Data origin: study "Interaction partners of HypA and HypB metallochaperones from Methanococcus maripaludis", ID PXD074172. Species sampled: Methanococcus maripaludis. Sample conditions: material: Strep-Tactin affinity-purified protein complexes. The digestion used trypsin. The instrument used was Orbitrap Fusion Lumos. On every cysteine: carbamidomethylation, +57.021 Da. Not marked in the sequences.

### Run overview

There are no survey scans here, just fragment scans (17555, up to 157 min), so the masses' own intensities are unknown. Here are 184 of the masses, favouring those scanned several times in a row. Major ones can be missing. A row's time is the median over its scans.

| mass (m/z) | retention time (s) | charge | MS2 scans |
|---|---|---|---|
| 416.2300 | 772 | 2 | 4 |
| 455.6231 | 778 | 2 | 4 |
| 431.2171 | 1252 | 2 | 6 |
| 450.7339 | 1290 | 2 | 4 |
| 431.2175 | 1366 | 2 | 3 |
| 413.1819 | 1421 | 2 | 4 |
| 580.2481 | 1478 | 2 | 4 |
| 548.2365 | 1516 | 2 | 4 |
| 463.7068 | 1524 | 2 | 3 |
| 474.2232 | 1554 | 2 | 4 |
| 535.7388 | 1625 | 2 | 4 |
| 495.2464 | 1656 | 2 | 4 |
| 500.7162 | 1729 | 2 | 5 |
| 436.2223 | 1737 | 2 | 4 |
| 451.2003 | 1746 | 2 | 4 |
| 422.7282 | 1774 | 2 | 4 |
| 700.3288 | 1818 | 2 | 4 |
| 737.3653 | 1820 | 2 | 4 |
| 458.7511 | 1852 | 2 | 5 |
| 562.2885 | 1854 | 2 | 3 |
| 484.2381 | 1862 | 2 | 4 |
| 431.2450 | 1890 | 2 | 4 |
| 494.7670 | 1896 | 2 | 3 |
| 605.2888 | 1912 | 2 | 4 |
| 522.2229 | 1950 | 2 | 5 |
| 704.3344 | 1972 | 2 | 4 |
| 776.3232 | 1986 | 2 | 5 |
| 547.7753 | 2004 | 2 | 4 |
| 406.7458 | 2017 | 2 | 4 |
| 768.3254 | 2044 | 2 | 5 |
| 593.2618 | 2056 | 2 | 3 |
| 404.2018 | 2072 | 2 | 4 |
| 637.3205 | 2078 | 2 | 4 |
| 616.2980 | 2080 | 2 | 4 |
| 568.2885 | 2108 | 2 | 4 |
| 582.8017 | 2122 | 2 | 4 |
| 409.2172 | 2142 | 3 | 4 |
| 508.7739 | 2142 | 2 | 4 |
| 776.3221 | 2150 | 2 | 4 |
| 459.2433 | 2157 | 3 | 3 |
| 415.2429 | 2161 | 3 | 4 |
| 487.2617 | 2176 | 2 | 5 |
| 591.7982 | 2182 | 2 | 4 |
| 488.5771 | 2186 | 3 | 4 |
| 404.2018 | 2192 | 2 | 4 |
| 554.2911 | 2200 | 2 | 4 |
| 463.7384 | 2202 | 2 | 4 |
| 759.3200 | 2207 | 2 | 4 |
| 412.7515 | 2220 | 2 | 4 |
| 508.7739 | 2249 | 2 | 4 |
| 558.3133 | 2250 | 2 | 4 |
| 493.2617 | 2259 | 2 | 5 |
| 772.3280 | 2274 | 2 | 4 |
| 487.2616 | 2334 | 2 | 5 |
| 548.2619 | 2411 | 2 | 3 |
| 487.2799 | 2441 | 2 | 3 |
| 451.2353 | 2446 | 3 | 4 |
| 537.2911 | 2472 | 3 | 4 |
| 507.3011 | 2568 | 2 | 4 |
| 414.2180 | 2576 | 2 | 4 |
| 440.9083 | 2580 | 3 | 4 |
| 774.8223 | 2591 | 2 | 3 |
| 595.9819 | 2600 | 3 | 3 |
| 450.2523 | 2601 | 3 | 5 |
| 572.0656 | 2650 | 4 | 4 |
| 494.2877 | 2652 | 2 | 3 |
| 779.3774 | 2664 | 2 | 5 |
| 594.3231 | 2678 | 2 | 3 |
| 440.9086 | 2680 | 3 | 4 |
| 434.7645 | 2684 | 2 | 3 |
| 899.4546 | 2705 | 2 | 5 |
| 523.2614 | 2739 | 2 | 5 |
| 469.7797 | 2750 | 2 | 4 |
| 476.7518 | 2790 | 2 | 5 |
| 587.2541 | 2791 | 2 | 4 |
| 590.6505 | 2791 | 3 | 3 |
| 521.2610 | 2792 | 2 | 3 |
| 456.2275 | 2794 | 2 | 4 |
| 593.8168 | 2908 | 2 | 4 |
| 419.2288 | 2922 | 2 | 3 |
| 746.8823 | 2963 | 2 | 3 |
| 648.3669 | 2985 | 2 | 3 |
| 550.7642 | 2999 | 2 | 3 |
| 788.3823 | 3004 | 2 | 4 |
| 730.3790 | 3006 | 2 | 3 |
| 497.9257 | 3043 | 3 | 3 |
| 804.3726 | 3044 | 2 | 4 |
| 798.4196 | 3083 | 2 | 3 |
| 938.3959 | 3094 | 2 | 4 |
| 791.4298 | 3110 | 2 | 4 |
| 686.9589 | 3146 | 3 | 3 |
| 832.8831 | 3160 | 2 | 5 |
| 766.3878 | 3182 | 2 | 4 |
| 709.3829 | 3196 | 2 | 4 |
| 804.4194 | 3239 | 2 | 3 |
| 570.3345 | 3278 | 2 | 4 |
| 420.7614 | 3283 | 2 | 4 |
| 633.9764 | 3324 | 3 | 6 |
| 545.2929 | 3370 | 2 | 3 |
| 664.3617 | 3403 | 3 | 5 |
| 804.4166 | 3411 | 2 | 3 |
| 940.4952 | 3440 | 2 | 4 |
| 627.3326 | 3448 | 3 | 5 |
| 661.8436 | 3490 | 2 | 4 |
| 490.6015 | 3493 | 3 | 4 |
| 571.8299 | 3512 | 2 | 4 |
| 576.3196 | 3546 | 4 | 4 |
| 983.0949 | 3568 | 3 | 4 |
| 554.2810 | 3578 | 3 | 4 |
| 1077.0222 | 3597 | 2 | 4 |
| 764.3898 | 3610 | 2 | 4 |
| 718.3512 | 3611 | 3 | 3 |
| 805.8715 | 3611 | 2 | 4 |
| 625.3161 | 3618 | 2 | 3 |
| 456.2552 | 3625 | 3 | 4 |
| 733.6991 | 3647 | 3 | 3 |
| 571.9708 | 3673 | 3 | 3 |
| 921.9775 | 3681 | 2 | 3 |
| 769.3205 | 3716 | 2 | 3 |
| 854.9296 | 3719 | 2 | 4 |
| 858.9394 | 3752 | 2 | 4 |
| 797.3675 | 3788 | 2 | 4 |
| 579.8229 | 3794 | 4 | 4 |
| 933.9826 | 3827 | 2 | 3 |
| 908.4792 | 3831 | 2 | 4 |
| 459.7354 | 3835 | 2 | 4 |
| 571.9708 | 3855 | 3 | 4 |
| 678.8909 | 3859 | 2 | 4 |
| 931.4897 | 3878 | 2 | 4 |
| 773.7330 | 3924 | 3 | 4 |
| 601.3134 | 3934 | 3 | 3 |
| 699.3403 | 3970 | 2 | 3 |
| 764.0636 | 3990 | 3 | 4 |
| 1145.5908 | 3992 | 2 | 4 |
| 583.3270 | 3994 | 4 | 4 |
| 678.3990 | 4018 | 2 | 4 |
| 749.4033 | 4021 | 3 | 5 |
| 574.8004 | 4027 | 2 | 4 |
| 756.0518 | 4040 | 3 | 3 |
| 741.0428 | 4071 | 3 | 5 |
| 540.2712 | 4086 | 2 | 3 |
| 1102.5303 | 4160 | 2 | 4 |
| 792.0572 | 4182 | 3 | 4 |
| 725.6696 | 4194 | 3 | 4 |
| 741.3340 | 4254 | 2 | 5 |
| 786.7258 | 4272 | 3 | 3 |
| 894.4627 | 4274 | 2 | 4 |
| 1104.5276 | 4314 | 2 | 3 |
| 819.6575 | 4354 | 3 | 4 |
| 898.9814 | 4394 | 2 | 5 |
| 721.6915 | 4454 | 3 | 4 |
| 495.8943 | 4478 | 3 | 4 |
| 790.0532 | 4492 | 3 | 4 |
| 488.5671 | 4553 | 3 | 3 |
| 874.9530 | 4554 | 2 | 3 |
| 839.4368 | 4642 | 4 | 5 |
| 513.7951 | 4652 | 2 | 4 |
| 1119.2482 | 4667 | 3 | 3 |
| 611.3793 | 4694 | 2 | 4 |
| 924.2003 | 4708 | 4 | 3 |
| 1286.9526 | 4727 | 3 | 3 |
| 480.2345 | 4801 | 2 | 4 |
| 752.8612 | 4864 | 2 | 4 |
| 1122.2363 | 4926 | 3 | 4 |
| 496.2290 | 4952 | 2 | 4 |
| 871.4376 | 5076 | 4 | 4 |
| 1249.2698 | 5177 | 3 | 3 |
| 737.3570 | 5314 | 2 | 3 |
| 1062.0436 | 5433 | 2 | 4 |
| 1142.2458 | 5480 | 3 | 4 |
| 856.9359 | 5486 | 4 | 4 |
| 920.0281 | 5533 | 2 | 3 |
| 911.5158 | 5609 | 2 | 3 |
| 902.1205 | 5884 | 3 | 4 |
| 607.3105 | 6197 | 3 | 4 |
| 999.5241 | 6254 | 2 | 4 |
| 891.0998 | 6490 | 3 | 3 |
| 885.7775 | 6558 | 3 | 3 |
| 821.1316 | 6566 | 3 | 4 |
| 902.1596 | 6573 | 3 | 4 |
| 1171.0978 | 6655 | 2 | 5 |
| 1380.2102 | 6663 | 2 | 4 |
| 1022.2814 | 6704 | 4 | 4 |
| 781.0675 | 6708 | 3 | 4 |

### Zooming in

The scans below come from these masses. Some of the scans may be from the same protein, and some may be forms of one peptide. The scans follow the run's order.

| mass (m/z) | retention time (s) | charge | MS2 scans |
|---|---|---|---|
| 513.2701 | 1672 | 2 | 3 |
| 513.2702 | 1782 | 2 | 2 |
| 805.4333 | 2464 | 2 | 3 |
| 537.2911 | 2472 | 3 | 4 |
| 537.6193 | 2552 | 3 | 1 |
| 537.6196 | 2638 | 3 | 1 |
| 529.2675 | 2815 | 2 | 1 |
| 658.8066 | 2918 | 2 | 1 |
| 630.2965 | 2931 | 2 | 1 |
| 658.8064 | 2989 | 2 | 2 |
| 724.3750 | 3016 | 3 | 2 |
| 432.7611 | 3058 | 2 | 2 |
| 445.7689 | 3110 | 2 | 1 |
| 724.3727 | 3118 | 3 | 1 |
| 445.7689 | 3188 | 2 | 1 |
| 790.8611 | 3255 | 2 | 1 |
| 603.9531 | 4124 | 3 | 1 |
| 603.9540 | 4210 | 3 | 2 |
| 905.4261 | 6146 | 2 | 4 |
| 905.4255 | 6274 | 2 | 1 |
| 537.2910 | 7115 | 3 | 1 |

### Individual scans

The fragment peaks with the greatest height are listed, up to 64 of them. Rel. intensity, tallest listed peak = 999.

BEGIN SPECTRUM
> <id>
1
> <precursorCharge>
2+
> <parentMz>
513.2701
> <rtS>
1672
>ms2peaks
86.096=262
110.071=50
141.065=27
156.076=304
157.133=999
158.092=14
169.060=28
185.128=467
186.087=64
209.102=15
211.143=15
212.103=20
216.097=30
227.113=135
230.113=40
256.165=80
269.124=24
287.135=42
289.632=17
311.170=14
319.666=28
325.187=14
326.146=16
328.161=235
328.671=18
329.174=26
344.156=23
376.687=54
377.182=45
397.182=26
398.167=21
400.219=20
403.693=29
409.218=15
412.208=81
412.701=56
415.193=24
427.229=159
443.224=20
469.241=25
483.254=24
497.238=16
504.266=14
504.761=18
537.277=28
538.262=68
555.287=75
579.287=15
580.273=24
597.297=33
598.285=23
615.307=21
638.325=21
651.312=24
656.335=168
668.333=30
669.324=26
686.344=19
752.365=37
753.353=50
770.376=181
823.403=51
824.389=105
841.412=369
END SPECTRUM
Ions assigned: imm(L/I) 86.096 | imm(H) 110.071 | y1 156.076 | a2 157.133 | AN-CO internal 158.092 | b2 185.128 | AN internal 186.087 | y2-H2O 209.102 | TQ-H2O internal 212.103 | NT internal 216.097 | y2 227.113 | TQ internal 230.113 | b3 256.165 | ANT-H2O internal 269.124 | ANT internal 287.135 | y6-H2O++ 319.666 | NTQ-H2O internal 326.146 | y3 328.161 | y6++ 328.671 | NTQ internal 344.156 | y7-H2O++ 376.687 | y7-NH3++ 377.182 | LANT internal 400.219 | y4-H2O 409.218 | y8-H2O++ 412.208 | y8-NH3++ 412.701 | ANTQ internal 415.193 | y4 427.229 | NTQV internal 443.224 | y9-NH3++ 469.241 | parent-H2O++ 504.266 | parent-NH3++ 504.761 | y5-H2O 537.277 | y5-NH3 538.262 | y5 555.287 | y6-H2O 638.325 | y6 656.335 | y7-H2O 752.365 | y7-NH3 753.353 | y7 770.376 | y8-H2O 823.403 | y8-NH3 824.389 | y8 841.412
Top candidate: ALANTQVTAH
Chance of being right: 0.99

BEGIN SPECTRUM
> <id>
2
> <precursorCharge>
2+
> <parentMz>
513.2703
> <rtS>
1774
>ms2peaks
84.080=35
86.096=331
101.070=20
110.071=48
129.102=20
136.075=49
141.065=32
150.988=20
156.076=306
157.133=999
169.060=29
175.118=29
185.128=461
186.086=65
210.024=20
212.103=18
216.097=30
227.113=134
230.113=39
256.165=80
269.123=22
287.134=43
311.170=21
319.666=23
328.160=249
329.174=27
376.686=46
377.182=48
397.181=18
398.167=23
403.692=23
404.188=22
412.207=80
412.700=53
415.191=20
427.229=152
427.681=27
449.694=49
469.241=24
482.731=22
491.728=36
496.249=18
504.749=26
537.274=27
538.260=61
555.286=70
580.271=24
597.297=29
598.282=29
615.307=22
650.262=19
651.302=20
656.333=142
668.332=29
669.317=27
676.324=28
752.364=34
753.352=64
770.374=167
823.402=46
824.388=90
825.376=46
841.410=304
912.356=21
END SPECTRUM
Same precursor as scan 1, but 2 min later. Shared peaks include scan 1's y1, y2, y3, y4, y5, y6, y7 and y8.
Ions assigned: imm(L/I) 86.096 | imm(Q) 101.070 | imm(H) 110.071 | y1 156.076 | a2 157.133 | b2 185.128 | AN internal 186.086 | TQ-H2O internal 212.103 | NT internal 216.097 | y2 227.113 | TQ internal 230.113 | b3 256.165 | ANT-H2O internal 269.123 | ANT internal 287.134 | y6-H2O++ 319.666 | y3 328.160 | y7-H2O++ 376.686 | y7-NH3++ 377.182 | y8-H2O++ 412.207 | y8-NH3++ 412.700 | ANTQ internal 415.191 | y4 427.229 | y9-NH3++ 469.241 | y5-H2O 537.274 | y5-NH3 538.260 | y5 555.286 | y6 656.333 | y7-H2O 752.364 | y7-NH3 753.352 | y7 770.374 | y8-H2O 823.402 | y8-NH3 824.388 | y8 841.410
Top candidate: ALANTQVTAH
Chance of being right: 0.99

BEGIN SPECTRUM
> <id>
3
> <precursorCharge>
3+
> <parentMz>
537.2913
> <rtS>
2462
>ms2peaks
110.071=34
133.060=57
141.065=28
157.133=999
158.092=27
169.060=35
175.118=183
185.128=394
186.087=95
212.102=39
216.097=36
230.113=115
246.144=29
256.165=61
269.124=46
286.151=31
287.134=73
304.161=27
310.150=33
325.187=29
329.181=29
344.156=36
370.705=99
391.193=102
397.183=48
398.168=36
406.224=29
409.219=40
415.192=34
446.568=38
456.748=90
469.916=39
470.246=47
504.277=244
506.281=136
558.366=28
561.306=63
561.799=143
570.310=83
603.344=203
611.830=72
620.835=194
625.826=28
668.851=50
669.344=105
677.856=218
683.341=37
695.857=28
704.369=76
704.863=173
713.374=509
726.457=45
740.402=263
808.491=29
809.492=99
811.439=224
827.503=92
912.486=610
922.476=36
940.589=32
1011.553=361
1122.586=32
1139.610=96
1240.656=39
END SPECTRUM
Relative to scan 2, the neutral mass is about 584.33 Da heavier. Recurring here: scan 2's b2 and b3. Shifted by that mass: scan 2's y1 to 740.402 (y6 here), y2 to 811.439 (y7 here), y3 to 912.486 (y8 here), y4 to 1011.553 (y9 here), y5 to 1139.610 (y10 here).
Ions assigned: imm(H) 110.071 | a2 157.133 | y1-NH3 158.092 | y1 175.118 | b2 185.128 | AN internal 186.087 | TQ-H2O internal 212.102 | NT internal 216.097 | TQ internal 230.113 | b3 256.165 | ANT-H2O internal 269.124 | ANT internal 287.134 | TAH internal 310.150 | TQV internal 329.181 | NTQ internal 344.156 | y6++ 370.705 | y3 391.193 | y7++ 406.224 | VTAH internal 409.219 | ANTQ internal 415.192 | y8++ 456.748 | y4 504.277 | y9++ 506.281 | y10-H2O++ 561.306 | y10-NH3++ 561.799 | y10++ 570.310 | y5 603.344 | y11-H2O++ 611.830 | y11++ 620.835 | y12-H2O++ 668.851 | y12-NH3++ 669.344 | y12++ 677.856 | y13-H2O++ 704.369 | y13-NH3++ 704.863 | y13++ 713.374 | y6 740.402 | y7 811.439 | y8 912.486 | y9 1011.553 | y10-NH3 1122.586 | y10 1139.610 | y11 1240.656
Top candidate: ALANTQVTAHVITDR
Chance of being right: 0.99

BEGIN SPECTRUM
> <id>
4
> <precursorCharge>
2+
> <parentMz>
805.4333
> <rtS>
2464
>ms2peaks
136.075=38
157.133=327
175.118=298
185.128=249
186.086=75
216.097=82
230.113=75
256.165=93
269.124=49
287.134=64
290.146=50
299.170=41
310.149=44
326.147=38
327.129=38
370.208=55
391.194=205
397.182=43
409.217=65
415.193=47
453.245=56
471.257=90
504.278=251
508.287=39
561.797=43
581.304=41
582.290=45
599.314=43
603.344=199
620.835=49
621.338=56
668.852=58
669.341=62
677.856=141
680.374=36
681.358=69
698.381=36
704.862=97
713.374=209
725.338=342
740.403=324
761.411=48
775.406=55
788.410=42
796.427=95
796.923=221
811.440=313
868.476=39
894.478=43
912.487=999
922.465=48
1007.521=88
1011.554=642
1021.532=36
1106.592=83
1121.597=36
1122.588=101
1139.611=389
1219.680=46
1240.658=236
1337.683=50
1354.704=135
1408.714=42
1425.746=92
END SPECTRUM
The same neutral mass as scan 3, in a different charge state and at about the same time. Shared peaks include scan 3's y7, y8, y9, y10, y11, y11++, y12++ and y13++.
Ions assigned: a2 157.133 | y1 175.118 | b2 185.128 | AN internal 186.086 | NT internal 216.097 | TQ internal 230.113 | b3 256.165 | ANT-H2O internal 269.124 | ANT internal 287.134 | y2 290.146 | LAN internal 299.170 | TAH internal 310.149 | b4 370.208 | y3 391.194 | VTAH internal 409.217 | ANTQ internal 415.193 | b5-H2O 453.245 | b5 471.257 | y4 504.278 | y10-NH3++ 561.797 | b6-H2O 581.304 | b6-NH3 582.290 | b6 599.314 | y5 603.344 | y11++ 620.835 | y11++ isotope 621.338 | y12-H2O++ 668.852 | y12-NH3++ 669.341 | y12++ 677.856 | b7-H2O 680.374 | b7-NH3 681.358 | b7 698.381 | y13-NH3++ 704.862 | y13++ 713.374 | y6 740.403 | y14-NH3++ 761.411 | parent-H2O++ 796.427 | parent-NH3++ 796.923 | y7 811.440 | y8-H2O 894.478 | y8 912.487 | b10 1007.521 | y9 1011.554 | b11 1106.592 | y10-H2O 1121.597 | y10-NH3 1122.588 | y10 1139.611 | b12 1219.680 | y11 1240.658 | y12-NH3 1337.683 | y12 1354.704 | y13-NH3 1408.714 | y13 1425.746
Top candidate: ALANTQVTAHVITDR
Chance of being right: 0.99

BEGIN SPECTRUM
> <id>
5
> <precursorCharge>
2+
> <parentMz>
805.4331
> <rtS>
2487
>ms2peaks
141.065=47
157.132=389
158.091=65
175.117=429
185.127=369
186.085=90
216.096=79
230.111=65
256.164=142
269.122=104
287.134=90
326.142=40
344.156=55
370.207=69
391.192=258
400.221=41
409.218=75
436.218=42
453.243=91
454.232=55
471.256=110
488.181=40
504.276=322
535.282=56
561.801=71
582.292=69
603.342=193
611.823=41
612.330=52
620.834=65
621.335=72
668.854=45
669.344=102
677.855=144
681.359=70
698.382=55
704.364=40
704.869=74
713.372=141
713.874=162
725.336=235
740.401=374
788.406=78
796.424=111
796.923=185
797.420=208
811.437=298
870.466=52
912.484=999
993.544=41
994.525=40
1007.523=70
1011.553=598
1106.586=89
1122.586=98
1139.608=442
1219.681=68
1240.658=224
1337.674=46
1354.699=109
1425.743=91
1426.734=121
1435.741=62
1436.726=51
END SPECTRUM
Same precursor as scan 4 and at about the same time. Recurring here: scan 4's y9, y10, y11, y11++, y12, y12++, y13 and y13++.
Ions assigned: a2 157.132 | y1-NH3 158.091 | y1 175.117 | b2 185.127 | AN internal 186.085 | NT internal 216.096 | TQ internal 230.111 | b3 256.164 | ANT-H2O internal 269.122 | ANT internal 287.134 | NTQ-H2O internal 326.142 | NTQ internal 344.156 | b4 370.207 | y3 391.192 | VTAH internal 409.218 | b5-H2O 453.243 | b5-NH3 454.232 | b5 471.256 | y4 504.276 | y10-NH3++ 561.801 | b6-NH3 582.292 | y5 603.342 | y11-H2O++ 611.823 | y11-H2O++ isotope 612.330 | y11++ 620.834 | y11++ isotope 621.335 | y12-H2O++ 668.854 | y12-NH3++ 669.344 | y12++ 677.855 | b7-NH3 681.359 | b7 698.382 | y13-H2O++ 704.364 | y13++ 713.372 | y13++ isotope 713.874 | y6 740.401 | parent-H2O++ 796.424 | parent-NH3++ 796.923 | parent-NH3++ isotope 797.420 | y7 811.437 | b9 870.466 | y8 912.484 | y9-H2O 993.544 | y9-NH3 994.525 | b10 1007.523 | y9 1011.553 | b11 1106.586 | y10-NH3 1122.586 | y10 1139.608 | b12 1219.681 | y11 1240.658 | y12-NH3 1337.674 | y12 1354.699 | y13 1425.743 | y13 isotope 1426.734 | b14 1435.741
Top candidate: ALANTQVTAHVITDR
Chance of being right: 0.99

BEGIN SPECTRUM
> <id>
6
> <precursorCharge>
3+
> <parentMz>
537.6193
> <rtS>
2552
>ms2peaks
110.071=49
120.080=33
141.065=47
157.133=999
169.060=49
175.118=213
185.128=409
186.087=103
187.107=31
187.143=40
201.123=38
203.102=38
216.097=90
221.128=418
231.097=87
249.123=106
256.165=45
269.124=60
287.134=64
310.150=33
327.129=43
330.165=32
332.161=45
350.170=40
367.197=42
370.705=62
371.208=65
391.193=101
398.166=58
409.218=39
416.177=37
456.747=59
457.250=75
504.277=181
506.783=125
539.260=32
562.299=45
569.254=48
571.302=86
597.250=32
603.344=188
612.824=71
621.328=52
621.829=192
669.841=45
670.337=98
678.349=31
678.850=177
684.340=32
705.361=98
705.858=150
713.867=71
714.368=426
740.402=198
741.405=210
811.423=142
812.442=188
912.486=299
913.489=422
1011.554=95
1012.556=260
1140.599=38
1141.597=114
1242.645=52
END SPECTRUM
Compared with scan 3, this peptide measures about 0.98 Da heavier. Shared peaks include that scan's y3, y4, y5, y6, y6++, y8, y8++ and y9. Shifted by that mass, divided by the ion's charge: that scan's y10 to 1140.599, y11++ to 621.328, y12++ to 678.349, y13++ to 713.867.
Ions assigned: imm(H) 110.071 | a2 157.133 | y1 175.118 | b2 185.128 | AN internal 186.087 | VT internal 201.123 | TQ[Deamidated]-CO internal 203.102 | NT internal 216.097 | TQ[Deamidated] internal 231.097 | b3 256.165 | ANT-H2O internal 269.124 | ANT internal 287.134 | TAH internal 310.150 | TQ[Deamidated]V internal 330.165 | y6++ 370.705 | y3 391.193 | VTAH internal 409.218 | ANTQ[Deamidated] internal 416.177 | y8++ 456.747 | y4 504.277 | y5 603.344 | y11++ 621.328 | y12++ 678.349 | y13++ 713.867 | y6 740.402 | y8 912.486 | y9 1011.554 | y10 1140.599
Top candidate: ALANTQ[Deamidated]VTAHVITDR
Chance of being right: 0.95

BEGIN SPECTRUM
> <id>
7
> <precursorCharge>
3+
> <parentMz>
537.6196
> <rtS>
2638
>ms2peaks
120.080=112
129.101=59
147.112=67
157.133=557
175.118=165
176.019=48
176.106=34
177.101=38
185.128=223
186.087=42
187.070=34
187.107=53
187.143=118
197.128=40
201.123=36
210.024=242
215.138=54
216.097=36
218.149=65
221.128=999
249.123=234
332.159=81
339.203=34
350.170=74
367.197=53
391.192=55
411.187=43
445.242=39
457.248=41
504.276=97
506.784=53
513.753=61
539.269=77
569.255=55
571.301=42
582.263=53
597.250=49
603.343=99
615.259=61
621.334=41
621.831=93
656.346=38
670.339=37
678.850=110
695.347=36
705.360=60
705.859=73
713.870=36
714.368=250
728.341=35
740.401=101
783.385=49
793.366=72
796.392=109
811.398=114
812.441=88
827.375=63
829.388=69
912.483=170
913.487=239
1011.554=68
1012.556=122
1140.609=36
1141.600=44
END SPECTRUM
Same precursor as scan 6. Shared peaks include that scan's y1, y3, y4, y5, y6, y8, y9 and y13++.
Ions assigned: a2 157.133 | y1 175.118 | b2 185.128 | y3 391.192 | y4 504.276 | y5 603.343 | y13++ 713.870 | y6 740.401 | b8-NH3 783.385 | y8 912.483 | y9 1011.554
Top candidate: ALANTQ[Deamidated]VTAHVITDR
Chance of being right: 0.85
Alternatives: ALAN[Deamidated]TQVTAHVITDR (0.10)
The peaks do not settle the modification site.

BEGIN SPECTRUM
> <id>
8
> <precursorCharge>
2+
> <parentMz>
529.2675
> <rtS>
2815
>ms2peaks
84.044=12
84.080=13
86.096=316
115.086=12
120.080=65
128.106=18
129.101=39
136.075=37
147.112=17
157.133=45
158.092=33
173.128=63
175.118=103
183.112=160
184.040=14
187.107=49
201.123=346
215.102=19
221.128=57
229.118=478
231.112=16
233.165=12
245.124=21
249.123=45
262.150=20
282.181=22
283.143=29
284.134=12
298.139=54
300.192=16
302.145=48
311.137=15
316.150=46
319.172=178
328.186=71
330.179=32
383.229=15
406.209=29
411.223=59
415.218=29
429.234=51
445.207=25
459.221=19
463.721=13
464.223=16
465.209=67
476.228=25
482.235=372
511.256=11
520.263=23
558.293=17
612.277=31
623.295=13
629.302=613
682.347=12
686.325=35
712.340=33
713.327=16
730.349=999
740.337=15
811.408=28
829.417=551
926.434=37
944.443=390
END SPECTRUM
Ions assigned: imm(L/I) 86.096 | imm(F) 120.080 | imm(Y) 136.075 | y1-NH3 158.092 | y1 175.118 | DV-CO internal 187.107 | a2 201.123 | DV internal 215.102 | TF-CO internal 221.128 | b2 229.118 | TF-H2O internal 231.112 | y2-NH3 245.124 | TF internal 249.123 | y2 262.150 | FY-CO internal 283.143 | DVT-H2O internal 298.139 | a3 300.192 | y3-NH3 302.145 | FY internal 311.137 | DVT internal 316.150 | y3 319.172 | b3 328.186 | y7-H2O++ 406.209 | b4-H2O 411.223 | b4 429.234 | y8-H2O++ 463.721 | y4-H2O 464.223 | y4-NH3 465.209 | y4 482.235 | VTFY internal 511.256 | parent-H2O++ 520.263 | b5-H2O 558.293 | y5-NH3 612.277 | y5 629.302 | y6-H2O 712.340 | y6-NH3 713.327 | y6 730.349 | y7-H2O 811.408 | y7 829.417 | y8-H2O 926.434 | y8 944.443
Top candidate: LDVTFYGSR
Chance of being right: 0.99

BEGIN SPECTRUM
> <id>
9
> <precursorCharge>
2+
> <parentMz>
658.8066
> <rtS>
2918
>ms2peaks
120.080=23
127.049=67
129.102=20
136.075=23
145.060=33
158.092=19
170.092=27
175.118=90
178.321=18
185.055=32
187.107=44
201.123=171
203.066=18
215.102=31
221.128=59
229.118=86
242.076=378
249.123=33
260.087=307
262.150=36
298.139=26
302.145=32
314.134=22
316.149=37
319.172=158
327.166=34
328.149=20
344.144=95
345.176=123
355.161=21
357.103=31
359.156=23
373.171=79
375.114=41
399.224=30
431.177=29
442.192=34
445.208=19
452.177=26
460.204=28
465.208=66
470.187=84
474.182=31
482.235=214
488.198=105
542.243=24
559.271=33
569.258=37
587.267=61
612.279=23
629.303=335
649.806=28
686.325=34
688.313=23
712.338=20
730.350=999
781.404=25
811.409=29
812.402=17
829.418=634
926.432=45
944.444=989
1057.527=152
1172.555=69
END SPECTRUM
Relative to scan 8, the neutral mass is about 259.08 Da heavier. The peaks in common include that scan's y1, y2, y3, y4, y5, y6, y7 and y8. Moved by the same mass: scan 8's b2 to 488.198 (b5 here), b3 to 587.267 (b6 here), b4 to 688.313 (b7 here).
Ions assigned: imm(F) 120.080 | b2-H2O 127.049 | imm(Y) 136.075 | b2 145.060 | y1-NH3 158.092 | y1 175.118 | SD-H2O internal 185.055 | DV-CO internal 187.107 | VT internal 201.123 | SD internal 203.066 | DV internal 215.102 | TF-CO internal 221.128 | DL internal 229.118 | b3-H2O 242.076 | TF internal 249.123 | b3 260.087 | y2 262.150 | SDL-H2O internal 298.139 | y3-NH3 302.145 | SDL internal 316.149 | y3 319.172 | DLD internal 344.144 | a4 345.176 | b4-H2O 355.161 | b4 373.171 | SDLD internal 431.177 | a5 460.204 | y4-NH3 465.208 | b5-H2O 470.187 | y4 482.235 | b5 488.198 | a6 559.271 | b6-H2O 569.258 | b6 587.267 | y5-NH3 612.279 | y5 629.303 | parent-H2O++ 649.806 | b7 688.313 | y6-H2O 712.338 | y6 730.350 | y7-H2O 811.409 | y7 829.418 | y8-H2O 926.432 | y8 944.444 | y9 1057.527 | y10 1172.555
Top candidate: GSDLDVTFYGSR
Chance of being right: 0.99

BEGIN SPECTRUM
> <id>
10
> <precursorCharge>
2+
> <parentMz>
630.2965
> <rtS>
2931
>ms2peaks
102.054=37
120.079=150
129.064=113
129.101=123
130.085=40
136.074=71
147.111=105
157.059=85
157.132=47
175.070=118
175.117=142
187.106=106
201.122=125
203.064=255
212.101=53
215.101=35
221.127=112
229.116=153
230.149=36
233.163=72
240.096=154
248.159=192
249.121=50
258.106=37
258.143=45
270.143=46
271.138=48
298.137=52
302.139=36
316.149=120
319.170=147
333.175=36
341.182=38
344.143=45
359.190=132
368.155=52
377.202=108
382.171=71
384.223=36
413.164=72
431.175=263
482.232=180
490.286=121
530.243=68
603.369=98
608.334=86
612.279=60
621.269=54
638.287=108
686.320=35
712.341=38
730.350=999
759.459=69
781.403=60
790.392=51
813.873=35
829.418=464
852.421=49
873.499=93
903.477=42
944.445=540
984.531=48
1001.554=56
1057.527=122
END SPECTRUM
Relative to scan 9, the neutral mass is about 57.02 Da lighter. The peaks in common include that scan's y1, y3, y4, y6, y7, y8 and y9. Shifted by that mass: scan 9's b3 to 203.064 (b2 here), b4 to 316.149 (b3 here), b5 to 431.175 (b4 here), b6 to 530.243 (b5 here).
Ions assigned: imm(F) 120.079 | imm(Y) 136.074 | a2 175.070 | y1 175.117 | DV-CO internal 187.106 | VT internal 201.122 | b2 203.064 | DV internal 215.101 | TF-CO internal 221.127 | DL internal 229.116 | TF internal 249.121 | b3-H2O 298.137 | y3-NH3 302.139 | b3 316.149 | y3 319.170 | DLD internal 344.143 | b4-H2O 413.164 | b4 431.175 | y4 482.232 | b5 530.243 | y5-NH3 612.279 | y6-H2O 712.341 | y6 730.350 | y7 829.418 | y8 944.445 | y9 1057.527
Top candidate: SDLDVTFYGSR
Chance of being right: 0.99

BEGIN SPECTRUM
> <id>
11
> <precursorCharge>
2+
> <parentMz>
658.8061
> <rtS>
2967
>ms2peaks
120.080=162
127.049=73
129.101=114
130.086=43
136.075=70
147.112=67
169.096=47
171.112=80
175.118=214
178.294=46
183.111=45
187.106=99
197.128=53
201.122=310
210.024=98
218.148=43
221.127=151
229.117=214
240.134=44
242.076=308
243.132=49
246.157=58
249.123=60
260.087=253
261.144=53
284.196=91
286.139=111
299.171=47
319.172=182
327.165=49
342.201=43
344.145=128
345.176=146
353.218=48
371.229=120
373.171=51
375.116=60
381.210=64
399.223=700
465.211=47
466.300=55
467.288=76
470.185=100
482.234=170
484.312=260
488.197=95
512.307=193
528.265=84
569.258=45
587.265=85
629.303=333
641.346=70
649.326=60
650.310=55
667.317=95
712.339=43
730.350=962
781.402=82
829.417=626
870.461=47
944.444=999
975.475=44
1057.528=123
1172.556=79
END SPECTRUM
Same precursor as scan 9. Recurring here: scan 9's y3, y4, y5, y6, y7, y8, y9 and y10.
Ions assigned: imm(F) 120.080 | b2-H2O 127.049 | imm(Y) 136.075 | y1 175.118 | VT-H2O internal 183.111 | VT internal 201.122 | TF-CO internal 221.127 | DL internal 229.117 | b3-H2O 242.076 | TF internal 249.123 | b3 260.087 | y3 319.172 | DLD internal 344.145 | a4 345.176 | b4 373.171 | y4-NH3 465.211 | b5-H2O 470.185 | y4 482.234 | b5 488.197 | b6-H2O 569.258 | b6 587.265 | y5 629.303 | y6-H2O 712.339 | y6 730.350 | y7 829.417 | y8 944.444 | y9 1057.528 | y10 1172.556
Top candidate: GSDLDVTFYGSR
Chance of being right: 0.99

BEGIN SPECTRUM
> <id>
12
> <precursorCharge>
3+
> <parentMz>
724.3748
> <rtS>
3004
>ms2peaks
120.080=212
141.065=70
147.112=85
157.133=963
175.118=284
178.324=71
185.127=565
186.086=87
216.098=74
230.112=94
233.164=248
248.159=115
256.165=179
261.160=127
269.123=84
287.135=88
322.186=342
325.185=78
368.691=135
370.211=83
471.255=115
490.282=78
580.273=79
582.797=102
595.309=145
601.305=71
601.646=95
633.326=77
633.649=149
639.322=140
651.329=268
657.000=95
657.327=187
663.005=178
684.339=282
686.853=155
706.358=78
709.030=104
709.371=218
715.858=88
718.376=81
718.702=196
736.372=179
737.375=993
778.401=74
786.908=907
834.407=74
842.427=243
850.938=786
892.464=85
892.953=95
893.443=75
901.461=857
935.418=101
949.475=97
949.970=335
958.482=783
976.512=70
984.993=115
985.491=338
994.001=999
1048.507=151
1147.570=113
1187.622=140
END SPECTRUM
Against scan 7, the neutral mass is about 560.27 Da heavier. The peaks in common include scan 7's b2 and y1. Shifted by that mass, divided by the ion's charge: that scan's y13++ to 994.001 (y17++ here).
Ions assigned: imm(F) 120.080 | a2 157.133 | y1 175.118 | b2 185.127 | AN internal 186.086 | NT internal 216.098 | TQ internal 230.112 | b3 256.165 | ANT-H2O internal 269.123 | ANT internal 287.135 | y2 322.186 | y5++ 368.691 | b4 370.211 | b5 471.255 | y4 580.273 | y9++ 582.797 | y16+++ 639.322 | y10++ 651.329 | y17+++ 663.005 | y11++ 686.853 | b14-H2O++ 709.371 | b14++ 718.376 | parent-NH3+++ 718.702 | y5 736.372 | y12++ 737.375 | y13-NH3++ 778.401 | y13++ 786.908 | y14-NH3++ 842.427 | y14++ 850.938 | y15-H2O++ 892.464 | y15-NH3++ 892.953 | y15++ 901.461 | y7-NH3 935.418 | y16-H2O++ 949.475 | y16-NH3++ 949.970 | y16++ 958.482 | y17-H2O++ 984.993 | y17-NH3++ 985.491 | y17++ 994.001 | y8-NH3 1048.507 | y9-NH3 1147.570
Top candidate: ALANTQVTAHVITDRQ[Deamidated]EFR
Chance of being right: 0.95

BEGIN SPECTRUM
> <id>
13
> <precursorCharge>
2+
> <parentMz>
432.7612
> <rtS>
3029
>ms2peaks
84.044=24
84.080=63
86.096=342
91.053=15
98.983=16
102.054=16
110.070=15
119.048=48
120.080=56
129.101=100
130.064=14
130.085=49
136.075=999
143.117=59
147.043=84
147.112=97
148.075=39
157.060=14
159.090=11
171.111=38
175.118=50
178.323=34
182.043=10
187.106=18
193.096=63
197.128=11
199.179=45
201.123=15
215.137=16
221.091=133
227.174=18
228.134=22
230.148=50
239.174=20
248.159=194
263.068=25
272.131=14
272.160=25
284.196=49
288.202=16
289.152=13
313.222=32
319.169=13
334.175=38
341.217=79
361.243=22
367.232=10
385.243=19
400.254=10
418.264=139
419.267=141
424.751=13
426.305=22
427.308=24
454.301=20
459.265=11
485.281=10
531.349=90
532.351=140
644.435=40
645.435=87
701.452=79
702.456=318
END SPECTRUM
Ions assigned: imm(K-NH3) 84.080 | imm(L/I) 86.096 | y1-H2O 129.101 | y1-NH3 130.085 | imm(Y) 136.075 | GL-CO internal 143.117 | y1 147.112 | GL internal 171.111 | a2 193.096 | IT-H2O internal 197.128 | LI-CO internal 199.179 | y4-NH3++ 201.123 | IT internal 215.137 | b2 221.091 | LI internal 227.174 | y2-H2O 230.148 | y2 248.159 | GIT internal 272.160 | GLI internal 284.196 | b3 334.175 | GLIG internal 341.217 | y3 361.243 | IGIT internal 385.243 | y4-H2O 400.254 | y4 418.264 | y5 531.349 | y6 644.435 | y7 701.452
Top candidate: YGLIGITK
Chance of being right: 0.85
Alternatives: YGLLGITK (0.15)
I/L variants: identical fragment masses.

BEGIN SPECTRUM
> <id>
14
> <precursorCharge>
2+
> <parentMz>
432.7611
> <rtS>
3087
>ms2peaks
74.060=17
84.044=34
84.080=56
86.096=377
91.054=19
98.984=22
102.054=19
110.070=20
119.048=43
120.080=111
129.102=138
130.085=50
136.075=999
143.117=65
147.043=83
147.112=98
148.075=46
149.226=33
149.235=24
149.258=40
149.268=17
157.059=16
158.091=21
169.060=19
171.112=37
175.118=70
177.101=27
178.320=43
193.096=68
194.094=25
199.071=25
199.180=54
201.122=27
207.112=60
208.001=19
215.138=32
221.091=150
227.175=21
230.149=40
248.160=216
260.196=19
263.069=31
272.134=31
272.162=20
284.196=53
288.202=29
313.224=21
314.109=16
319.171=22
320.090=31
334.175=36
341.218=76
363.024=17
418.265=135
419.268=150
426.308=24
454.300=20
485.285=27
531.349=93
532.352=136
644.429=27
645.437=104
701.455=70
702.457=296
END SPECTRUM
The same precursor as scan 13. The peaks in common include scan 13's b2, b3, y1, y2, y4, y5, y6 and y7.
Ions assigned: imm(T) 74.060 | imm(K-NH3) 84.080 | imm(L/I) 86.096 | y1-H2O 129.102 | y1-NH3 130.085 | imm(Y) 136.075 | GL-CO internal 143.117 | y1 147.112 | GL internal 171.112 | a2 193.096 | LI-CO internal 199.180 | y4-NH3++ 201.122 | IT internal 215.138 | b2 221.091 | LI internal 227.175 | y2-H2O 230.149 | y2 248.160 | GIT internal 272.162 | GLI internal 284.196 | b3 334.175 | GLIG internal 341.218 | y4 418.265 | y5 531.349 | y6 644.429 | y7 701.455
Top candidate: YGLIGITK
Chance of being right: 0.85
Alternatives: YGLLGITK (0.15)
I/L variants: identical fragment masses.

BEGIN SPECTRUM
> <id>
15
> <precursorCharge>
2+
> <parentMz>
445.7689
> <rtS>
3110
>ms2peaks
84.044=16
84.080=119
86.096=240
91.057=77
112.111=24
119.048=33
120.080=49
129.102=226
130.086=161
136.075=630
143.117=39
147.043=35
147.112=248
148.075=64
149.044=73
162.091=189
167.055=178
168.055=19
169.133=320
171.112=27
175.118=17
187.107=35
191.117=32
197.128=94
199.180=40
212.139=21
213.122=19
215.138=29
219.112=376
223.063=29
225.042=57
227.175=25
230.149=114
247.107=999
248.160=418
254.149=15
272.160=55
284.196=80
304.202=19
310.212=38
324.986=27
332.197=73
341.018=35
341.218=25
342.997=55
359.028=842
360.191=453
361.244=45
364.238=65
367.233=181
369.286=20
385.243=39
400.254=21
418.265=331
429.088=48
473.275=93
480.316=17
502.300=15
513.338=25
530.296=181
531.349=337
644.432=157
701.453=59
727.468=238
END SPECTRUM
Ions assigned: imm(K-NH3) 84.080 | imm(L/I) 86.096 | y1-H2O 129.102 | y1-NH3 130.086 | imm(Y) 136.075 | GL-CO internal 143.117 | y1 147.112 | a1 162.091 | GL internal 171.112 | IT-H2O internal 197.128 | LL-CO internal 199.180 | IT internal 215.138 | a2 219.112 | LL internal 227.175 | y2-H2O 230.149 | b2 247.107 | y2 248.160 | GIT-H2O internal 254.149 | GIT internal 272.160 | GLL internal 284.196 | a3 332.197 | GLLG internal 341.218 | b3 360.191 | y3 361.244 | LGIT internal 385.243 | y4-H2O 400.254 | y4 418.265 | b4 473.275 | a5 502.300 | y5-H2O 513.338 | b5 530.296 | y5 531.349 | y6 644.432 | y7 701.453
Top candidate: [Delta:H(2)C(2)]-YGLLGITK
Chance of being right: 0.45
Alternatives: [Delta:H(2)C(2)]-YGLIGITK (0.45)
I/L variants: identical fragment masses.

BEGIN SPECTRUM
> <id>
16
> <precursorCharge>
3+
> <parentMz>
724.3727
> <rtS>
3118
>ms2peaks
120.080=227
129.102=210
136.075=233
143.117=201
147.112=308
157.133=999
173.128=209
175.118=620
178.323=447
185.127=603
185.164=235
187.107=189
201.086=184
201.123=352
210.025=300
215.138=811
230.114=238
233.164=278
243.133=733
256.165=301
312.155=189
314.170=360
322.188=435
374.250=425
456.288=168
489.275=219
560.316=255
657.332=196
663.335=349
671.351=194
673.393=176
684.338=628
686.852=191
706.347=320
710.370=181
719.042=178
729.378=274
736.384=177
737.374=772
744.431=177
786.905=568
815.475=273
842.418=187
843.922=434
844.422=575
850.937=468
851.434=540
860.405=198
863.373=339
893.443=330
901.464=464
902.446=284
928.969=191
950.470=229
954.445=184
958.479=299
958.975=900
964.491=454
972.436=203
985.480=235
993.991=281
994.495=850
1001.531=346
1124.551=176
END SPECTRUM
The same precursor as scan 12, but 2 min later. Shared peaks include scan 12's y5, y11++, y12++, y13++, y14++, y15++, y16++ and y17++.
Ions assigned: imm(F) 120.080 | a2 157.133 | y1 175.118 | b2 185.127 | b3 256.165 | y2 322.188 | y11++ 686.852 | y5 736.384 | y12++ 737.374 | y13++ 786.905 | y14-NH3++ 842.418 | y14++ 850.937 | y14++ isotope 851.434 | y15++ 901.464 | y16++ 958.479 | y17-NH3++ 985.480 | y17++ 993.991
Top candidate: ALANTQVTAHVITDRQ[Deamidated]EFR
Chance of being right: 0.90

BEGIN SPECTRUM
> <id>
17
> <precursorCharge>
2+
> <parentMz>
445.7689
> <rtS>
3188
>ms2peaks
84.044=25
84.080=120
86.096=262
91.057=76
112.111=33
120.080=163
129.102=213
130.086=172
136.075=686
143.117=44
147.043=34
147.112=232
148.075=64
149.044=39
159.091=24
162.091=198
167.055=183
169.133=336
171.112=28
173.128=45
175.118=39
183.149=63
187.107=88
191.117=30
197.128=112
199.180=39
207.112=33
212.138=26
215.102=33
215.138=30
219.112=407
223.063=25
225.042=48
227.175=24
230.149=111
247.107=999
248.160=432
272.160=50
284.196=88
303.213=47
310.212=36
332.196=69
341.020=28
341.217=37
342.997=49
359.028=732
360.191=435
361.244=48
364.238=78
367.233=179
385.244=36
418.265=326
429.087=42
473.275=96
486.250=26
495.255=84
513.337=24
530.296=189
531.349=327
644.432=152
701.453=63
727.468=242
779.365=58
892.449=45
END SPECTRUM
Ions assigned: imm(K-NH3) 84.080 | imm(L/I) 86.096 | y1-H2O 129.102 | y1-NH3 130.086 | imm(Y) 136.075 | GL-CO internal 143.117 | y1 147.112 | a1 162.091 | GL internal 171.112 | IT-H2O internal 197.128 | LL-CO internal 199.180 | IT internal 215.138 | a2 219.112 | LL internal 227.175 | y2-H2O 230.149 | b2 247.107 | y2 248.160 | GIT internal 272.160 | GLL internal 284.196 | a3 332.196 | GLLG internal 341.217 | b3 360.191 | y3 361.244 | LGIT internal 385.244 | y4 418.265 | b4 473.275 | y5-H2O 513.337 | b5 530.296 | y5 531.349 | y6 644.432 | y7 701.453
Top candidate: [Delta:H(2)C(2)]-YGLLGITK
Chance of being right: 0.45
Alternatives: [Delta:H(2)C(2)]-YGLIGITK (0.45)
I/L variants: identical fragment masses.

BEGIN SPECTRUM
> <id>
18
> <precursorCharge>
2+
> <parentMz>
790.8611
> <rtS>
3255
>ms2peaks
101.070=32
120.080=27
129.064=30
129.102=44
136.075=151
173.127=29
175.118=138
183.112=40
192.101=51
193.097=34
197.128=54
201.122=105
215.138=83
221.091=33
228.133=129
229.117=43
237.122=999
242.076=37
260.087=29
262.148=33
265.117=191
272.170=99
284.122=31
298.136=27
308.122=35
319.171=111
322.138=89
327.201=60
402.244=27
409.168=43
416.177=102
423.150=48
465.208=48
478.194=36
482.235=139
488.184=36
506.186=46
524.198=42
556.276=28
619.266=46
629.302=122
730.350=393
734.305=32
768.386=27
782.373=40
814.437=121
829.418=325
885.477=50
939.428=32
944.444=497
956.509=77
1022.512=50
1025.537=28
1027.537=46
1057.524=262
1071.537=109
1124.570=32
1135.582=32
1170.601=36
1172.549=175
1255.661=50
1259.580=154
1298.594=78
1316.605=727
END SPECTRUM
Against scan 9, this peptide measures about 264.11 Da heavier. Recurring here: that scan's y3, y4, y5, y6, y7, y8, y9 and y10. Shifted by that mass: that scan's b2 to 409.168 (b4 here), b3 to 524.198 (b5 here).
Ions assigned: imm(F) 120.080 | imm(Y) 136.075 | VT-CO internal 173.127 | y1 175.118 | VT-H2O internal 183.112 | YG-CO internal 193.097 | VT internal 201.122 | YG internal 221.091 | DL internal 229.117 | a2 237.122 | GSD-H2O internal 242.076 | GSD internal 260.087 | y2 262.148 | b2 265.117 | YGS internal 308.122 | y3 319.171 | b3 322.138 | b4 409.168 | YGSD internal 423.150 | y4-NH3 465.208 | y4 482.235 | b5-H2O 506.186 | b5 524.198 | b6-H2O 619.266 | y5 629.302 | y6 730.350 | y7 829.418 | y8 944.444 | y9 1057.524 | y10 1172.549 | y11 1259.580 | y12-H2O 1298.594 | y12 1316.605
Top candidate: TYGSDLDVTFYGSR
Chance of being right: 0.99

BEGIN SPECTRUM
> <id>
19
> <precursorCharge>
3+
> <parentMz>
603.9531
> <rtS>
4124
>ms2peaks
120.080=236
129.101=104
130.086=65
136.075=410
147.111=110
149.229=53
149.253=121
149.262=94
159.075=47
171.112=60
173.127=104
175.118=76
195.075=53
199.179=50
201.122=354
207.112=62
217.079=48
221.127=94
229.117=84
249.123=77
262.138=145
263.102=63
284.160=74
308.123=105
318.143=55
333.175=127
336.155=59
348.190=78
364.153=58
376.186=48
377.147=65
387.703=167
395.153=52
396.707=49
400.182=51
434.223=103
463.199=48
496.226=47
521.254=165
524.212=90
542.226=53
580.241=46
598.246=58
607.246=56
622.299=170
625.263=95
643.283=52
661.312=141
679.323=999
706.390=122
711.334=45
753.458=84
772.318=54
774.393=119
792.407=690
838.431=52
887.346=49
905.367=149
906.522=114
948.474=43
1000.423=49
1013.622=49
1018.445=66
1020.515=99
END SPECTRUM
Ions assigned: imm(F) 120.080 | y1-H2O 129.101 | y1-NH3 130.086 | imm(Y) 136.075 | y1 147.111 | GT internal 159.075 | IG internal 171.112 | DI-CO internal 201.122 | FT-CO internal 221.127 | DI internal 229.117 | FT internal 249.123 | y2 262.138 | FD internal 263.102 | b3 308.123 | SFT-H2O internal 318.143 | y3 333.175 | SFT internal 336.155 | FDI internal 376.186 | b4-H2O 377.147 | y8-H2O++ 387.703 | b4 395.153 | y8++ 396.707 | y4 434.223 | y5 521.254 | b5-H2O 524.212 | b5 542.226 | y6 622.299 | b6-H2O 625.263 | y7-H2O 661.312 | y7 679.323 | b7-H2O 772.318 | y8-H2O 774.393 | y8 792.407 | b8-H2O 887.346 | b8 905.367 | b9 1018.445 | y10 1020.515
Top candidate: SGYSFTFDIIGTSTADK
Chance of being right: 0.99

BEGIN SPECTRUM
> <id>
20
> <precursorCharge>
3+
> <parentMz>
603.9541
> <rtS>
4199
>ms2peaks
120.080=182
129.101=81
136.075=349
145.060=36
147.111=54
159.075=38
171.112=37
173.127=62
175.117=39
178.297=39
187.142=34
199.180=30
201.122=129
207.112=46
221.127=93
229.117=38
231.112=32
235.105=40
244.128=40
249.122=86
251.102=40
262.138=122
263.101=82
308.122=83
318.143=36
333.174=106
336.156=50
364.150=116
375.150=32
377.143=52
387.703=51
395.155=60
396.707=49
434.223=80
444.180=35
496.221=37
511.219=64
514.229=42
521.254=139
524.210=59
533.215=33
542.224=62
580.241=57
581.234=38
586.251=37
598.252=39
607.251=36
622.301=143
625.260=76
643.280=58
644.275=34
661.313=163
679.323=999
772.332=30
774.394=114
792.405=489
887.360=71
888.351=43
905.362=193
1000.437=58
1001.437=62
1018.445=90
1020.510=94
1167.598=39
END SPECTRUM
The same precursor as scan 19. The peaks in common include scan 19's y3, y4, y5, y6, y7, y8, y8++ and y10.
Ions assigned: imm(F) 120.080 | y1-H2O 129.101 | imm(Y) 136.075 | b2 145.060 | y1 147.111 | GT internal 159.075 | IG internal 171.112 | DI-CO internal 201.122 | SF-CO internal 207.112 | FT-CO internal 221.127 | DI internal 229.117 | FT-H2O internal 231.112 | SF internal 235.105 | y2-H2O 244.128 | FT internal 249.122 | YS internal 251.102 | y2 262.138 | FD internal 263.101 | b3 308.122 | SFT-H2O internal 318.143 | y3 333.174 | SFT internal 336.156 | TFD internal 364.150 | STAD internal 375.150 | b4-H2O 377.143 | y8-H2O++ 387.703 | b4 395.155 | y8++ 396.707 | y4 434.223 | FTFD internal 511.219 | a5 514.229 | y5 521.254 | b5-H2O 524.210 | b5 542.224 | y6 622.301 | b6-H2O 625.260 | y7-H2O 661.313 | y7 679.323 | b7-H2O 772.332 | y8-H2O 774.394 | y8 792.405 | b8-H2O 887.360 | b8 905.362 | b9-H2O 1000.437 | b9-H2O isotope 1001.437 | b9 1018.445 | y10 1020.510
Top candidate: SGYSFTFDIIGTSTADK
Chance of being right: 0.99

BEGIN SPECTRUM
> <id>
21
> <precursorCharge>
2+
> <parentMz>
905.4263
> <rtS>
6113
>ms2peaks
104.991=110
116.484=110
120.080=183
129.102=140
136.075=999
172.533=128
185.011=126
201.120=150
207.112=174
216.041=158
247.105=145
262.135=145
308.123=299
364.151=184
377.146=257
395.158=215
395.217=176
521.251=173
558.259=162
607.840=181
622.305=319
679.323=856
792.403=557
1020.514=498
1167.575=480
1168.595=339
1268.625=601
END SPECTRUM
Same neutral mass as scan 19, at another charge, but 33 min later. Recurring here: that scan's b3, b4, y2, y5, y6, y7, y8 and y10.
Ions assigned: imm(F) 120.080 | y1-H2O 129.102 | imm(Y) 136.075 | y2 262.135 | b3 308.123 | TFD internal 364.151 | b4-H2O 377.146 | b4 395.158 | y5 521.251 | y6 622.305 | y7 679.323 | y8 792.403 | y10 1020.514 | y11 1167.575 | y12 1268.625
Top candidate: SGYSFTFDIIGTSTADK
Chance of being right: 0.99

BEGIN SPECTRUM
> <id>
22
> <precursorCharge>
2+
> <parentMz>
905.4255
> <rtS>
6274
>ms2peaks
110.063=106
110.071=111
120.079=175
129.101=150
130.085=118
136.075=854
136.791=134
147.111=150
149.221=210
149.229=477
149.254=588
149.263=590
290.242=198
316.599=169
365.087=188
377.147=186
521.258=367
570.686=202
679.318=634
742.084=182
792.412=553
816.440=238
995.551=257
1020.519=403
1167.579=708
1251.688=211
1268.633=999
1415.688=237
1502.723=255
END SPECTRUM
Same neutral mass as scan 19, in a different charge state, but 36 min later. The peaks in common include that scan's y1, y5, y7, y8 and y10.
Ions assigned: imm(F) 120.079 | y1-H2O 129.101 | y1-NH3 130.085 | imm(Y) 136.075 | y1 147.111 | b4-H2O 377.147 | y5 521.258 | y7 679.318 | y8 792.412 | y10 1020.519 | y11 1167.579 | y12 1268.633 | y13 1415.688 | y14 1502.723
Top candidate: SGYSFTFDIIGTSTADK
Chance of being right: 0.99

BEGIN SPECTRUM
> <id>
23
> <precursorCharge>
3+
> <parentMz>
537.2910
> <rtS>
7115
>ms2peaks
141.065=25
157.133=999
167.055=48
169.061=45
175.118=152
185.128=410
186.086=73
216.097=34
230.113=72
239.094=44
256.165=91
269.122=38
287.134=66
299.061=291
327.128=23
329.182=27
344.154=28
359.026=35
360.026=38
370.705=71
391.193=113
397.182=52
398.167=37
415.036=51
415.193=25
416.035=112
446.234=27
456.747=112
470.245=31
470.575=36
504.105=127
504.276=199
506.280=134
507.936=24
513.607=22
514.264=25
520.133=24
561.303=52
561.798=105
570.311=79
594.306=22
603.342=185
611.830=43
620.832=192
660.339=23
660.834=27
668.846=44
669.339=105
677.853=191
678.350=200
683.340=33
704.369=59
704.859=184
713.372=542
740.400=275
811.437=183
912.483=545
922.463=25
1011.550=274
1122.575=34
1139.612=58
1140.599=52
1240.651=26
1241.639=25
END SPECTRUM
The same neutral mass as scan 5, in a different charge state, but 77 min later. Shared peaks include that scan's y7, y8, y9, y10, y11, y11++, y12++ and y13++.
Ions assigned: a2 157.133 | y1 175.118 | b2 185.128 | AN internal 186.086 | NT internal 216.097 | TQ internal 230.113 | b3 256.165 | ANT-H2O internal 269.122 | ANT internal 287.134 | TQV internal 329.182 | NTQ internal 344.154 | y6++ 370.705 | y3 391.193 | ANTQ internal 415.193 | y8++ 456.747 | y4 504.276 | y9++ 506.280 | y10-H2O++ 561.303 | y10-NH3++ 561.798 | y10++ 570.311 | y5 603.342 | y11-H2O++ 611.830 | y11++ 620.832 | y12-H2O++ 668.846 | y12-NH3++ 669.339 | y12++ 677.853 | y12++ isotope 678.350 | y13-H2O++ 704.369 | y13-NH3++ 704.859 | y13++ 713.372 | y6 740.400 | y7 811.437 | y8 912.483 | y9 1011.550 | y10-NH3 1122.575 | y10 1139.612 | y11 1240.651
Top candidate: ALANTQVTAHVITDR
Chance of being right: 0.99

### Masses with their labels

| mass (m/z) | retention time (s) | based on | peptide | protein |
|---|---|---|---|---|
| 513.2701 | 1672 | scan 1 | ALANTQVTAH | Methanogen extracellular protein (TIGR04279 family) (Q6M0A2) |
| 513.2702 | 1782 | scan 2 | ALANTQVTAH | Methanogen extracellular protein (TIGR04279 family) (Q6M0A2) |
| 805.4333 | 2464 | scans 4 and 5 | ALANTQVTAHVITDR | Methanogen extracellular protein (TIGR04279 family) (Q6M0A2) |
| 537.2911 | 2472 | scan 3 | ALANTQVTAHVITDR | Methanogen extracellular protein (TIGR04279 family) (Q6M0A2) |
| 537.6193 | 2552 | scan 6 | ALANTQ[Deamidated]VTAHVITDR | Methanogen extracellular protein (TIGR04279 family) (Q6M0A2) |
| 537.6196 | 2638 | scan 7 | ALANTQ[Deamidated]VTAHVITDR (site uncertain) | Methanogen extracellular protein (TIGR04279 family) (Q6M0A2) |
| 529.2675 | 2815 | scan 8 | LDVTFYGSR | Methanogen extracellular protein (TIGR04279 family) (Q6M0A2) |
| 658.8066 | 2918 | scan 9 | GSDLDVTFYGSR | Methanogen extracellular protein (TIGR04279 family) (Q6M0A2) |
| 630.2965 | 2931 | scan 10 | SDLDVTFYGSR | Methanogen extracellular protein (TIGR04279 family) (Q6M0A2) |
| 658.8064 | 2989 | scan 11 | GSDLDVTFYGSR | Methanogen extracellular protein (TIGR04279 family) (Q6M0A2) |
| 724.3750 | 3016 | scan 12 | ALANTQVTAHVITDRQ[Deamidated]EFR | Methanogen extracellular protein (TIGR04279 family) (Q6M0A2) |
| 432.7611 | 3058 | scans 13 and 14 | YGLIGITK | Methanogen extracellular protein (TIGR04279 family) (Q6M0A2) |
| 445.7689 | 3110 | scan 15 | [Delta:H(2)C(2)]-YGLLGITK (I or L uncertain) | Methanogen extracellular protein (TIGR04279 family) (Q6M0A2) |
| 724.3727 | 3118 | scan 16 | ALANTQVTAHVITDRQ[Deamidated]EFR | Methanogen extracellular protein (TIGR04279 family) (Q6M0A2) |
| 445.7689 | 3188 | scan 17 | [Delta:H(2)C(2)]-YGLLGITK (I or L uncertain) | Methanogen extracellular protein (TIGR04279 family) (Q6M0A2) |
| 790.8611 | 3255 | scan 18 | TYGSDLDVTFYGSR | Methanogen extracellular protein (TIGR04279 family) (Q6M0A2) |
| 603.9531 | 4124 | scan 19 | SGYSFTFDIIGTSTADK | Methanogen extracellular protein (TIGR04279 family) (Q6M0A2) |
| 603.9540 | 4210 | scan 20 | SGYSFTFDIIGTSTADK | Methanogen extracellular protein (TIGR04279 family) (Q6M0A2) |
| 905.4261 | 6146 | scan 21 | SGYSFTFDIIGTSTADK | Methanogen extracellular protein (TIGR04279 family) (Q6M0A2) |
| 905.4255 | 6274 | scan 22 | SGYSFTFDIIGTSTADK | Methanogen extracellular protein (TIGR04279 family) (Q6M0A2) |
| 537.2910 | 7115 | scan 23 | ALANTQVTAHVITDR | Methanogen extracellular protein (TIGR04279 family) (Q6M0A2) |

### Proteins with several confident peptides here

- Scans 1, 2, 3, 4, 5, 6, 7, 8, 9, 10, 11, 12, 13, 14, 15, 16, 17, 18, 19, 20, 21, 22 and 23: 10 peptides of Methanogen extracellular protein (TIGR04279 family) (MMP0369, Q6M0A2). These scans cover residues 399-431 and 537-561 of its 654 residues.